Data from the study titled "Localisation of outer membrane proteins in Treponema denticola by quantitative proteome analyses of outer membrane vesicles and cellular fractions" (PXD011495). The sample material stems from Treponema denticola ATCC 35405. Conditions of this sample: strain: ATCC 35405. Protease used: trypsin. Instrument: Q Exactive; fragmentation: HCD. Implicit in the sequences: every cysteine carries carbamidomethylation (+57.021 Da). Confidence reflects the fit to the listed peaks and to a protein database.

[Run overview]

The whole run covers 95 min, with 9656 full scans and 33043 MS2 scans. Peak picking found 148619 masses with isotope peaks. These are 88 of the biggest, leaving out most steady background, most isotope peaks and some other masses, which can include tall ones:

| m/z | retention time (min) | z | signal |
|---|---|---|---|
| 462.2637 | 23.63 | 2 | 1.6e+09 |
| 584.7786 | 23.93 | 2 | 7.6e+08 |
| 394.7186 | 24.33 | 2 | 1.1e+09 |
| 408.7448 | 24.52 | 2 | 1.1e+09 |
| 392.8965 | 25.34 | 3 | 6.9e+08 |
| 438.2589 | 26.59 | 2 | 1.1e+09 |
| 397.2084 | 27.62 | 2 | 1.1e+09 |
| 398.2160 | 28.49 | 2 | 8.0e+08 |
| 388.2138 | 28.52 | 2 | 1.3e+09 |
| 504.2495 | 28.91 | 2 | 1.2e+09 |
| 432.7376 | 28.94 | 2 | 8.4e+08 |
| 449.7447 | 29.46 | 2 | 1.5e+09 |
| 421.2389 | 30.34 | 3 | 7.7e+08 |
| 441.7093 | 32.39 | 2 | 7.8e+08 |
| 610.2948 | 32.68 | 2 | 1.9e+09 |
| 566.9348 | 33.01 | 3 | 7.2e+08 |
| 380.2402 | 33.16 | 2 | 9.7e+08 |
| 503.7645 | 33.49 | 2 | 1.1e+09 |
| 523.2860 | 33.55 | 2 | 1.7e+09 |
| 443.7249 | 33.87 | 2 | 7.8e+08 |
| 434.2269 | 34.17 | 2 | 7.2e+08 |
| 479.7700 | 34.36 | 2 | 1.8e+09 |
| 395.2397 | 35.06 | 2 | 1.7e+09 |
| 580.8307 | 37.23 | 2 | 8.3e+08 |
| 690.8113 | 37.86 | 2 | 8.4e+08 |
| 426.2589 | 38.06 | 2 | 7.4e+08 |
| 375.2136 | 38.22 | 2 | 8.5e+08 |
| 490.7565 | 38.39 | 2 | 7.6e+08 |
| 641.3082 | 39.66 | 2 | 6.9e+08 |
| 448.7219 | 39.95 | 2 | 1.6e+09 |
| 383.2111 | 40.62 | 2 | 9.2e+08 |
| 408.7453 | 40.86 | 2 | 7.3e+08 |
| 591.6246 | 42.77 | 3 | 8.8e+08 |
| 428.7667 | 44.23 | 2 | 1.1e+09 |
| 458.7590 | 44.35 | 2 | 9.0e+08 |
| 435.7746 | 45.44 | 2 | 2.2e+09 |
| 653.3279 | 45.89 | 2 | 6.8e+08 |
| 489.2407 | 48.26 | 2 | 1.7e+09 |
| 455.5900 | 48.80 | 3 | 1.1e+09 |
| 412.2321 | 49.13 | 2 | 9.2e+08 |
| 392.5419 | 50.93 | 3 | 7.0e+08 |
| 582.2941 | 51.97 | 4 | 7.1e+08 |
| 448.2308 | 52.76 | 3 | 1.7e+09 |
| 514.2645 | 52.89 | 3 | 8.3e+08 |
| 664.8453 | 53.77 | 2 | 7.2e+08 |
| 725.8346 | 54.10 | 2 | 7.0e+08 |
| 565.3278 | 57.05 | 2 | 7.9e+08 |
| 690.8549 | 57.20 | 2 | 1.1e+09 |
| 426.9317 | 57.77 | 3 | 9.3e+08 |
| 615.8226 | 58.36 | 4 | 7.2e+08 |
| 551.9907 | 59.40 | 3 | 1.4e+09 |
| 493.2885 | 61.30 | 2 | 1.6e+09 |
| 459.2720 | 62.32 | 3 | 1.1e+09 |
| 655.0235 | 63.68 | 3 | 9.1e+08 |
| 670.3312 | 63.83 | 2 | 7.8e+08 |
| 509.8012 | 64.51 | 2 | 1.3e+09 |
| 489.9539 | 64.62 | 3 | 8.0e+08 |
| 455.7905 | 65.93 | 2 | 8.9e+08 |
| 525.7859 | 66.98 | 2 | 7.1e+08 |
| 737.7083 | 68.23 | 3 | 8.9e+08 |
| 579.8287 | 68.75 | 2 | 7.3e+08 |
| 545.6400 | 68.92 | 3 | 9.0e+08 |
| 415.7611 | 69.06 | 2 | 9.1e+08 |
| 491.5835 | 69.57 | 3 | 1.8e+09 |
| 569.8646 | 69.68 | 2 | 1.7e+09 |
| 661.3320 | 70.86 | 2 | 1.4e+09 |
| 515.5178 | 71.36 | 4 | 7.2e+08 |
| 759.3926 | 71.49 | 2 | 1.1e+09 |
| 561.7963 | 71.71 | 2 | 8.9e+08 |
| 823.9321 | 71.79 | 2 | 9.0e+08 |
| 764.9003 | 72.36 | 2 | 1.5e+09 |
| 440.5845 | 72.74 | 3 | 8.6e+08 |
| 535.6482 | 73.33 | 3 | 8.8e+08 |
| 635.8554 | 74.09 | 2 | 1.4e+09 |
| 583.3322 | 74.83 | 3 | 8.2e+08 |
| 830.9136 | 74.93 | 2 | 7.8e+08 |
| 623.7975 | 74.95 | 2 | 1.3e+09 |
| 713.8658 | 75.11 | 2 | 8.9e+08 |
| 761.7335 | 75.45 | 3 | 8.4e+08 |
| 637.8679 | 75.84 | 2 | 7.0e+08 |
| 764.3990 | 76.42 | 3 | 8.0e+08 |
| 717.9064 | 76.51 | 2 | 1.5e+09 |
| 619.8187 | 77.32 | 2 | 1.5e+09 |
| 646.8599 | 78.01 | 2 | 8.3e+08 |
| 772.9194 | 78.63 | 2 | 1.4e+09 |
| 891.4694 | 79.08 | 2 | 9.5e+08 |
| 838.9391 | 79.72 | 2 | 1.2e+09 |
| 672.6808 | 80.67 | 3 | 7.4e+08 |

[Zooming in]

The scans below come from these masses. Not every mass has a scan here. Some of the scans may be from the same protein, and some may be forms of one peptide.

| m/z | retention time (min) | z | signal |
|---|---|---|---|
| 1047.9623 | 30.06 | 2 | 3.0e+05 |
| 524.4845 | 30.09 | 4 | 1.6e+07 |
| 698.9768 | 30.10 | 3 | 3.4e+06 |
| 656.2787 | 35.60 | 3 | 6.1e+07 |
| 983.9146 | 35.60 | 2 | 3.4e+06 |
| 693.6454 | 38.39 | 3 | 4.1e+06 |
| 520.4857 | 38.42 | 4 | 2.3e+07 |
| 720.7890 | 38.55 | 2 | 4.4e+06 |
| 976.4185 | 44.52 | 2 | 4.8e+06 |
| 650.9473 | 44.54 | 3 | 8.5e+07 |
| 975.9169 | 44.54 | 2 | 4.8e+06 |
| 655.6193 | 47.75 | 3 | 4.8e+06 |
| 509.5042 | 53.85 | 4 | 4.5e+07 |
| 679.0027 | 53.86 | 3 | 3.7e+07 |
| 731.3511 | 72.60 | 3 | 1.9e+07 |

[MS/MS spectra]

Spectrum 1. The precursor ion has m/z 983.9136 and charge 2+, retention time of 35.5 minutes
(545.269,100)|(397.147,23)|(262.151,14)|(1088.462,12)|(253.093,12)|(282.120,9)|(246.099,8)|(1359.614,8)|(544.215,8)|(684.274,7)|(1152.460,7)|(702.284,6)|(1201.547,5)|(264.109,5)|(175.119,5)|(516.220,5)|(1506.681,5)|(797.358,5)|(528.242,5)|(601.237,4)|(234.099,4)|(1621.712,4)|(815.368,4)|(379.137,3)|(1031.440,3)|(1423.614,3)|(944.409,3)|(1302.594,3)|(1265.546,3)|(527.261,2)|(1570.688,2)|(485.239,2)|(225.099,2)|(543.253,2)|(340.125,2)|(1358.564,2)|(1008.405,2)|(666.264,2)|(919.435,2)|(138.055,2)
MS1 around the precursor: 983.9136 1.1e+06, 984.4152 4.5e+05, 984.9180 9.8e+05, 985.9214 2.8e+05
Proposed peptide: GSHDFGTIGSGGSM[+15.9949]DPGESR - 99%
Peaks accounted for: 175.119: y1; 225.099: int. SH; 253.093: int. HD; 262.151: y2; 264.109: b3-H2O; 282.120: b3; 340.125: int. SHD; 379.137: b4-H2O; 397.147: b4; 516.220: a5; 527.261: y5-H2O; 528.242: y5-NH3; 544.215: b5; 545.269: y5; 601.237: b6; 684.274: b7-H2O; 702.284: b7; 797.358: b8-H2O; 815.368: b8; 944.409: y10-CH4SO; 1008.405: y10; 1031.440: y11-CH4SO; 1088.462: y12-CH4SO; 1152.460: y12; 1201.547: y13-CH4SO; 1265.546: y13; 1302.594: y14-CH4SO; 1358.564: b15-CH4SO; 1359.614: y15-CH4SO; 1423.614: y15; 1506.681: y16-CH4SO; 1570.688: y16; 1621.712: y17-CH4SO

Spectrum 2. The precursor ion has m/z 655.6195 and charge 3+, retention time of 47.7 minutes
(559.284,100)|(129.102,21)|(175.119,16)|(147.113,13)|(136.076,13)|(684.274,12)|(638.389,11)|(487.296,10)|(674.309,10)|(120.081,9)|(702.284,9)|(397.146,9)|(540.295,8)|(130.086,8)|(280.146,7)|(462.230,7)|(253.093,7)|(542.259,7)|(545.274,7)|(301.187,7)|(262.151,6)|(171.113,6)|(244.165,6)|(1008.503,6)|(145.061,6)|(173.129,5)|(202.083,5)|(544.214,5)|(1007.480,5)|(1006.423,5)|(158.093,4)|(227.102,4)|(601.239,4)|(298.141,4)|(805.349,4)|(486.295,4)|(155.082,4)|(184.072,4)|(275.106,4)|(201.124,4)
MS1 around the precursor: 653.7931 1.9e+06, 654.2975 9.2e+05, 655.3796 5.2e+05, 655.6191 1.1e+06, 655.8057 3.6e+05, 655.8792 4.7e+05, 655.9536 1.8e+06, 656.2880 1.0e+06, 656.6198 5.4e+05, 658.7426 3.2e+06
Relative to scan 1, this peptide measures about 1.98 Da lighter. Shared peaks include that scan's b4, b5, b6, b7, y1 and y2. Shifted by that mass: scan 1's y10 to 1006.423.
Proposed peptide: GSHDFGTIGSGGSMDPGE[+14.0157]SR - 85%
Peaks accounted for: 120.081: imm(F); 145.061: b2; 155.082: int. PG; 158.093: y1-NH3; 171.113: int. IG; 175.119: y1; 184.072: int. GSG-H2O; 202.083: int. GSG; 253.093: int. HD; 262.151: y2; 280.146: y5++; 298.141: int. PGE[+14.0157]; 397.146: b4; 462.230: y4; 542.259: y5-NH3; 544.214: b5; 559.284: y5; 601.239: b6; 674.309: y6; 684.274: b7-H2O; 702.284: b7; 805.349: y7; 1006.423: y10

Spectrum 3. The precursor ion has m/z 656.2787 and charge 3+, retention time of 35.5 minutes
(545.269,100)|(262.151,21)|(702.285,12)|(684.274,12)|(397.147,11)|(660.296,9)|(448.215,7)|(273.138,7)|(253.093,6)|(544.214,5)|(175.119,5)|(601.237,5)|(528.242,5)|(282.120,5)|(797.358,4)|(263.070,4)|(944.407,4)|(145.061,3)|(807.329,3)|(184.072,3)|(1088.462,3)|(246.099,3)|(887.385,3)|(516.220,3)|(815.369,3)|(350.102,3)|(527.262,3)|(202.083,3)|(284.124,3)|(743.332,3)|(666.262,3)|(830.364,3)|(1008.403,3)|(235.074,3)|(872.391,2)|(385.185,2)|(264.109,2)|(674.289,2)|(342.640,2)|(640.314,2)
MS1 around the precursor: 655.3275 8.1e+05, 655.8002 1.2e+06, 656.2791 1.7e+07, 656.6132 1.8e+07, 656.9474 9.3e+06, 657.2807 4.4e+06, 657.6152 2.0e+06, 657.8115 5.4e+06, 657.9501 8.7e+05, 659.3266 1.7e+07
Same neutral mass as scan 1, at another charge and at about the same time. Recurring here: scan 1's b5, b6, b7, b8, y1, y2, y5 and y10.
Proposed peptide: GSHDFGTIGSGGSM[+15.9949]DPGESR - 99%
Peaks accounted for: 145.061: b2; 175.119: y1; 184.072: int. GSG-H2O; 202.083: int. GSG; 235.074: int. SM[+15.9949]; 253.093: int. HD; 262.151: y2; 263.070: int. M[+15.9949]D; 264.109: b3-H2O; 273.138: y5++; 282.120: b3; 284.124: int. PGE; 342.640: b7-H2O++; 350.102: int. SM[+15.9949]D; 397.147: b4; 448.215: y4; 516.220: a5; 527.262: y5-H2O; 528.242: y5-NH3; 544.214: b5; 545.269: y5; 601.237: b6; 660.296: y6; 674.289: a7; 684.274: b7-H2O; 702.285: b7; 743.332: y7-CH4SO; 797.358: b8-H2O; 807.329: y7; 815.369: b8; 830.364: y8-CH4SO; 872.391: b9; 887.385: y9-CH4SO; 944.407: y10-CH4SO; 1008.403: y10; 1088.462: y12-CH4SO

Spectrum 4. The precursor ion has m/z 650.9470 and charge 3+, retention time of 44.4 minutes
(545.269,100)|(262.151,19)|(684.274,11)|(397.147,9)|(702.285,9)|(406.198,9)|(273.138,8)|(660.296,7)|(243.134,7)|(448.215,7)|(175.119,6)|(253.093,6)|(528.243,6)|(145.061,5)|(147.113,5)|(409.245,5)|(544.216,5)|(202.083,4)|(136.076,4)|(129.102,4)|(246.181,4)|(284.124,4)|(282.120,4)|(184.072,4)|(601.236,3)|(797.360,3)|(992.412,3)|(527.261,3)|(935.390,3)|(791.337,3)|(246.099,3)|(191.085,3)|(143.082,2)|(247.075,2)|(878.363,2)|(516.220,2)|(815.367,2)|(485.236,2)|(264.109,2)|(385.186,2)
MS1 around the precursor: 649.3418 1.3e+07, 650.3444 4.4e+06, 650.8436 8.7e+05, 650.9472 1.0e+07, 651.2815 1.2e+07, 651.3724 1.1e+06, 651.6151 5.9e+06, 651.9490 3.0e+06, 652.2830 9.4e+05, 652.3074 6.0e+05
Against scan 2, this peptide measures about 14.02 Da lighter. The peaks in common include scan 2's b2, b4, b5, b6, b7, y1 and y2. Shifted by that mass, divided by the ion's charge: scan 2's y4 to 448.215, y5 to 545.269, y5++ to 273.138, y6 to 660.296, y7 to 791.337.
Proposed peptide: GSHDFGTIGSGGSMDPGESR - 99%
Peaks accounted for: 145.061: b2; 175.119: y1; 184.072: int. GSG-H2O; 202.083: int. GSG; 247.075: int. MD; 253.093: int. HD; 262.151: y2; 264.109: b3-H2O; 273.138: y5++; 282.120: b3; 284.124: int. PGE; 397.147: b4; 448.215: y4; 516.220: a5; 527.261: y5-H2O; 528.243: y5-NH3; 544.216: b5; 545.269: y5; 601.236: b6; 660.296: y6; 684.274: b7-H2O; 702.285: b7; 791.337: y7; 797.360: b8-H2O; 815.367: b8; 878.363: y8; 935.390: y9; 992.412: y10

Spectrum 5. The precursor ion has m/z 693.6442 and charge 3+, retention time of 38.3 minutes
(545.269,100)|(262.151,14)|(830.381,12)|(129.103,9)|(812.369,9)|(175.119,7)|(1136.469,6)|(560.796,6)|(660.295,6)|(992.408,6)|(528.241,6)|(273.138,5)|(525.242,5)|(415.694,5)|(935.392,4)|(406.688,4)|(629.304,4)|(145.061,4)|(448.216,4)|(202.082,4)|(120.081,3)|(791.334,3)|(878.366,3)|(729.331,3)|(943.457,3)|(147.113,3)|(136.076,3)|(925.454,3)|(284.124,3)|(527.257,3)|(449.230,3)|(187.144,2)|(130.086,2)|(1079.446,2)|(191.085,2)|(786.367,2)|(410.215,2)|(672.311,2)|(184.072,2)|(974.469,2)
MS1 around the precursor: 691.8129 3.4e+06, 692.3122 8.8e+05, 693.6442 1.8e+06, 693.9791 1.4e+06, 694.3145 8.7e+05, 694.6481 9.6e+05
Against scan 4, this peptide measures about 128.09 Da heavier. Recurring here: that scan's y4, y5, y5++, y6, y7, y8, y9 and y10. Moved by the same mass: that scan's b3 to 410.215 (b4 here), b4 to 525.242 (b5 here), b5 to 672.311 (b6 here), b6 to 729.331 (b7 here), b7 to 830.381 (b8 here).
Proposed peptide: KGSHDFGTIGSGGSMDPGESR - 99%
Peaks accounted for: 120.081: imm(F); 145.061: int. GS; 175.119: y1; 184.072: int. GSG-H2O; 202.082: int. GSG; 262.151: y2; 273.138: y5++; 284.124: int. PGE; 406.688: b8-H2O++; 410.215: b4; 415.694: b8++; 448.216: y4; 525.242: b5; 527.257: y5-H2O; 528.241: y5-NH3; 545.269: y5; 660.295: y6; 672.311: b6; 729.331: b7; 791.334: y7; 812.369: b8-H2O; 830.381: b8; 878.366: y8; 925.454: b9-H2O; 935.392: y9; 943.457: b9; 992.408: y10; 1079.446: y11; 1136.469: y12

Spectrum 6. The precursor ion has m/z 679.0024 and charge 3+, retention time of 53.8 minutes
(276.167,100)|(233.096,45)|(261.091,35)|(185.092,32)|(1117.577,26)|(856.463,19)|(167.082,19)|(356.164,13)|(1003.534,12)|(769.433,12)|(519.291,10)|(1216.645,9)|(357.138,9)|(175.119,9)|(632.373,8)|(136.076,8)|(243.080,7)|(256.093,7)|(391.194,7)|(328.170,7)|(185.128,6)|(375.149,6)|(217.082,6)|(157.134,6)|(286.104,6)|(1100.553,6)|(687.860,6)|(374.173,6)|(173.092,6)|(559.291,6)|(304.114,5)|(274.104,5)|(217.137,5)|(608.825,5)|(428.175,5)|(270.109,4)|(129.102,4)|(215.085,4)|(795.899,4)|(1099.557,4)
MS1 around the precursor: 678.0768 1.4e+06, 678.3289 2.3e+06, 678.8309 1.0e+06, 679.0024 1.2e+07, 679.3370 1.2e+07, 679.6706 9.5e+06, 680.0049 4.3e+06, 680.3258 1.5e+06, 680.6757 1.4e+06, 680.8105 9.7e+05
Proposed peptide: EMIATDSAVNFSHIKDTR - 99%
Peaks accounted for: 157.134: int. IA-CO; 173.092: int. AT; 175.119: y1; 185.128: int. IA; 217.082: int. TD; 233.096: a2; 243.080: b2-H2O; 256.093: int. DSA-H2O; 261.091: b2; 274.104: int. DSA; 276.167: y2; 286.104: int. TDS-H2O; 304.114: int. TDS; 356.164: b3-H2O; 374.173: b3; 375.149: int. ATDS; 391.194: y3; 519.291: y4; 559.291: y9++; 608.825: y10++; 632.373: y5; 687.860: y12++; 769.433: y6; 795.899: y14++; 856.463: y7; 1003.534: y8; 1099.557: y9-H2O; 1100.553: y9-NH3; 1117.577: y9; 1216.645: y10

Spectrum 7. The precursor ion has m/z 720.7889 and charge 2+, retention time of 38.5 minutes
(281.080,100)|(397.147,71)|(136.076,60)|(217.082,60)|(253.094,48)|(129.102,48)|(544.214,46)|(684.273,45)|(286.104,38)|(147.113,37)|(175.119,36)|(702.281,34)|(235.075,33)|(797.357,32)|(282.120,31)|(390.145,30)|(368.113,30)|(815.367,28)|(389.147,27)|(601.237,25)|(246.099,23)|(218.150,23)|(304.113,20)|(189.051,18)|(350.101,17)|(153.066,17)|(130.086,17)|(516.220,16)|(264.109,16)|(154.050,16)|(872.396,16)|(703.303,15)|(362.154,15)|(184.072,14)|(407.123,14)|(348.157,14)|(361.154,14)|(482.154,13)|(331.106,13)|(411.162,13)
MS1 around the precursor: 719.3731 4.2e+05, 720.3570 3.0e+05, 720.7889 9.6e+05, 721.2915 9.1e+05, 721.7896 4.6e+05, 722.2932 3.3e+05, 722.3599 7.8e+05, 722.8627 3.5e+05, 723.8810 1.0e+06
Compared with scan 1, this peptide measures about 526.25 Da lighter. Recurring here: that scan's b3, b4, b5, b6, b7 and b8. Shifted by that mass: that scan's y10 to 482.154 (y5 here).
Proposed peptide: GSHDFGTIGSGGSM[+15.9949]D - 99%
Peaks accounted for: 217.082: y2-CH4SO; 235.075: int. SM[+15.9949]; 253.094: int. HD; 264.109: b3-H2O; 281.080: y2; 282.120: b3; 304.113: y3-CH4SO; 350.101: y3-H2O; 368.113: y3; 397.147: b4; 407.123: y4-H2O; 482.154: y5; 516.220: a5; 544.214: b5; 601.237: b6; 684.273: b7-H2O; 702.281: b7; 797.357: b8-H2O; 815.367: b8; 872.396: b9

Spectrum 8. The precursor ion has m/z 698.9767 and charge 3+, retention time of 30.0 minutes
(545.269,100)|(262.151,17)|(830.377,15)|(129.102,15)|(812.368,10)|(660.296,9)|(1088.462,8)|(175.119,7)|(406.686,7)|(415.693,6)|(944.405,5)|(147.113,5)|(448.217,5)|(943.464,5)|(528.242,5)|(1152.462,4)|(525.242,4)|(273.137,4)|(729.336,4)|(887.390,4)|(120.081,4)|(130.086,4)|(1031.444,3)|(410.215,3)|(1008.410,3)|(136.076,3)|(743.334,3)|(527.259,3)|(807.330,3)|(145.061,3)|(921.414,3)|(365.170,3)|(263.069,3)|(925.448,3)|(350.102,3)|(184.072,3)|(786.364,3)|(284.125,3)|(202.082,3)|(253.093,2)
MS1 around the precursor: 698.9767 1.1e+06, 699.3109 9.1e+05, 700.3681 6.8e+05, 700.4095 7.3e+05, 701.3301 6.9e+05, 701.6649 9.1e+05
Relative to scan 5, this peptide measures about 16.00 Da heavier. The peaks in common include that scan's b8++, b9, y1, y2, y4, y5, y5++ and y6. Shifted by that mass: that scan's y7 to 807.330, y10 to 1008.410, y12 to 1152.462.
Proposed peptide: KGSHDFGTIGSGGSM[+15.9949]DPGESR - 99%
Peaks accounted for: 120.081: imm(F); 145.061: int. GS; 175.119: y1; 184.072: int. GSG-H2O; 202.082: int. GSG; 253.093: int. HD; 262.151: y2; 263.069: int. M[+15.9949]D; 273.137: y5++; 284.125: int. PGE; 350.102: int. SM[+15.9949]D; 365.170: b7++; 406.686: b8-H2O++; 410.215: b4; 415.693: b8++; 448.217: y4; 525.242: b5; 527.259: y5-H2O; 528.242: y5-NH3; 545.269: y5; 660.296: y6; 729.336: b7; 743.334: y7-CH4SO; 807.330: y7; 812.368: b8-H2O; 830.377: b8; 887.390: y9-CH4SO; 925.448: b9-H2O; 943.464: b9; 944.405: y10-CH4SO; 1008.410: y10; 1031.444: y11-CH4SO; 1088.462: y12-CH4SO; 1152.462: y12

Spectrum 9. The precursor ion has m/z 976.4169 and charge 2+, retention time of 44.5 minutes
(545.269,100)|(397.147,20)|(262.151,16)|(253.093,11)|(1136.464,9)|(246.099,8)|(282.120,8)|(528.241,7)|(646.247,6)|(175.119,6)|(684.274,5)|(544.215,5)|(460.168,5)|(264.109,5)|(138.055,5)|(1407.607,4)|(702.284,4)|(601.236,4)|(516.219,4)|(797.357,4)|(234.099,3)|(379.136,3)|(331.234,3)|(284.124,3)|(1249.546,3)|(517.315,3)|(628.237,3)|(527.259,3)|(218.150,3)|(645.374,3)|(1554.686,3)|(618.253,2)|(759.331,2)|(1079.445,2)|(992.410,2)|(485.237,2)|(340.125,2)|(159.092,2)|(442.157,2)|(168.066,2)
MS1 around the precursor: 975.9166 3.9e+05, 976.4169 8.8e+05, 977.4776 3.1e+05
Proposed peptide: GSHDFGTIGSGGSMDPGESR with an M+1 precursor - 99%
Peaks accounted for: 175.119: y1; 253.093: int. HD; 262.151: y2; 264.109: b3-H2O; 282.120: b3; 284.124: int. PGE; 340.125: int. SHD; 379.136: b4-H2O; 397.147: b4; 516.219: a5; 527.259: y5-H2O; 528.241: y5-NH3; 544.215: b5; 545.269: y5; 601.236: b6; 684.274: b7-H2O; 702.284: b7; 797.357: b8-H2O; 992.410: y10; 1079.445: y11; 1136.464: y12; 1249.546: y13; 1407.607: y15; 1554.686: y16

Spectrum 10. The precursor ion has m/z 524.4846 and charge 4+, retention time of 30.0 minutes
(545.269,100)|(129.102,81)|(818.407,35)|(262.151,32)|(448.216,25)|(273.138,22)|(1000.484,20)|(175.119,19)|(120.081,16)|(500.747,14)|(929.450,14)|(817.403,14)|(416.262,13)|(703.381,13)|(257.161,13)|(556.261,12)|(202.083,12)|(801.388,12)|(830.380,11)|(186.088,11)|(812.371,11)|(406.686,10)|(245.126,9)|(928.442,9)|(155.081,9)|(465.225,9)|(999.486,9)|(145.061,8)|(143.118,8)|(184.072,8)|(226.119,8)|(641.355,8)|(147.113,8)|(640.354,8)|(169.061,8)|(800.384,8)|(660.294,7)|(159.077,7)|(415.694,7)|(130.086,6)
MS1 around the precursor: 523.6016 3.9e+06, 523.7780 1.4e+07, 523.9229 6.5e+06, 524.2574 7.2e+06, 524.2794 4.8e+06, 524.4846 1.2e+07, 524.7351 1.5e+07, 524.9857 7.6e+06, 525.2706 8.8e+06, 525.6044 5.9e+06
Same neutral mass as scan 8, at another charge and at about the same time. The peaks in common include scan 8's b8, b8++, y1, y2, y4, y5, y5++ and y6.
Proposed peptide: KGSHDFGTIGSGGSM[+15.9949]DPGESR - 90%
Peaks accounted for: 120.081: imm(F); 145.061: int. GS; 155.081: int. PG; 159.077: int. GT; 175.119: y1; 184.072: int. GSG-H2O; 202.083: int. GSG; 245.126: y2-NH3; 262.151: y2; 273.138: y5++; 406.686: b8-H2O++; 415.694: b8++; 448.216: y4; 500.747: b10++; 545.269: y5; 660.294: y6; 812.371: b8-H2O; 830.380: b8; 1000.484: b10
Probably co-isolated: GGGLTGQAGACSHGIAR [z=3] - 416.262: y4; 640.354: y6; 800.384: y7; 928.442: y9; 999.486: y10

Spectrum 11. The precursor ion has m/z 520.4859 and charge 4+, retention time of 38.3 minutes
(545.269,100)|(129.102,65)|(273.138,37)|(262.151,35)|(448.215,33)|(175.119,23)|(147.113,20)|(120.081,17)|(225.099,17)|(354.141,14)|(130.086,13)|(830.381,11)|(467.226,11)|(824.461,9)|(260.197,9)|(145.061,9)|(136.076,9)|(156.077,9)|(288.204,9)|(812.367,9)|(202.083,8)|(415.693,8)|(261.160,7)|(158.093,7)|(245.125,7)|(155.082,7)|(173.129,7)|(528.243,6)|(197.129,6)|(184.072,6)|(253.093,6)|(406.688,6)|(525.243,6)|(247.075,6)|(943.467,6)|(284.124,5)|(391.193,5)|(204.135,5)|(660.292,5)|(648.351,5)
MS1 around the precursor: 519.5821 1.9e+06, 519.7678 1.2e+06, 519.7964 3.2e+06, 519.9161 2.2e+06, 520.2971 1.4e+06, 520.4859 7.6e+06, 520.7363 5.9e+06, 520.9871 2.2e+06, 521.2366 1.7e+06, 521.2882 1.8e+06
The same neutral mass as scan 5, in a different charge state and at about the same time. Recurring here: scan 5's b8++, b9, y1, y2, y4, y5, y5++ and y6.
Proposed peptide: KGSHDFGTIGSGGSMDPGESR - 90%
Peaks accounted for: 120.081: imm(F); 145.061: int. GS; 155.082: int. PG; 158.093: y1-NH3; 175.119: y1; 184.072: int. GSG-H2O; 202.083: int. GSG; 225.099: int. SH; 245.125: y2-NH3; 247.075: int. MD; 253.093: int. HD; 262.151: y2; 273.138: y5++; 284.124: int. PGE; 391.193: y3; 406.688: b8-H2O++; 415.693: b8++; 448.215: y4; 525.243: b5; 528.243: y5-NH3; 545.269: y5; 660.292: y6; 812.367: b8-H2O; 830.381: b8; 943.467: b9

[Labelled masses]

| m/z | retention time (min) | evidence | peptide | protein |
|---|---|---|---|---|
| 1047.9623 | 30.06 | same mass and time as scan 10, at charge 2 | KGSHDFGTIGSGGSM[+15.9949]DPGESR | Oligopeptide/dipeptide ABC transporter, peptide-binding protein (Q73N82) |
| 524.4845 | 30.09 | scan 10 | KGSHDFGTIGSGGSM[+15.9949]DPGESR | Oligopeptide/dipeptide ABC transporter, peptide-binding protein (Q73N82) |
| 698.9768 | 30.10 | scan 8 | KGSHDFGTIGSGGSM[+15.9949]DPGESR | Oligopeptide/dipeptide ABC transporter, peptide-binding protein (Q73N82) |
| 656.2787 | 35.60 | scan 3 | GSHDFGTIGSGGSM[+15.9949]DPGESR | Oligopeptide/dipeptide ABC transporter, peptide-binding protein (Q73N82) |
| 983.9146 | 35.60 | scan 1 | GSHDFGTIGSGGSM[+15.9949]DPGESR | Oligopeptide/dipeptide ABC transporter, peptide-binding protein (Q73N82) |
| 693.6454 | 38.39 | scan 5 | KGSHDFGTIGSGGSMDPGESR | Oligopeptide/dipeptide ABC transporter, peptide-binding protein (Q73N82) |
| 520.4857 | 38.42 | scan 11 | KGSHDFGTIGSGGSMDPGESR | Oligopeptide/dipeptide ABC transporter, peptide-binding protein (Q73N82) |
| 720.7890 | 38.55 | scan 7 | GSHDFGTIGSGGSM[+15.9949]D | Oligopeptide/dipeptide ABC transporter, peptide-binding protein (Q73N82) |
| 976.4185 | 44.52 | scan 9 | GSHDFGTIGSGGSMDPGESR with an M+1 precursor | Oligopeptide/dipeptide ABC transporter, peptide-binding protein (Q73N82) |
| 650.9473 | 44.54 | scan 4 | GSHDFGTIGSGGSMDPGESR | Oligopeptide/dipeptide ABC transporter, peptide-binding protein (Q73N82) |
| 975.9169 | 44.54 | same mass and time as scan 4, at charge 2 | GSHDFGTIGSGGSMDPGESR | Oligopeptide/dipeptide ABC transporter, peptide-binding protein (Q73N82) |
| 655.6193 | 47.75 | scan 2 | GSHDFGTIGSGGSMDPGE[+14.0157]SR | Oligopeptide/dipeptide ABC transporter, peptide-binding protein (Q73N82) |
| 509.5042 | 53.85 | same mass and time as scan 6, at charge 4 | EMIATDSAVNFSHIKDTR | Oligopeptide/dipeptide ABC transporter, peptide-binding protein (Q73N82) |
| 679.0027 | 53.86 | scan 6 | EMIATDSAVNFSHIKDTR | Oligopeptide/dipeptide ABC transporter, peptide-binding protein (Q73N82) |
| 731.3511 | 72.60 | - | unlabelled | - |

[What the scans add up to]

- Scans 1, 2, 3, 4, 5, 6, 7, 8, 9, 10 and 11: 4 peptides of Oligopeptide/dipeptide ABC transporter, peptide-binding protein (TDE_1273, Q73N82). These scans cover residues 422-460 of its 531 residues.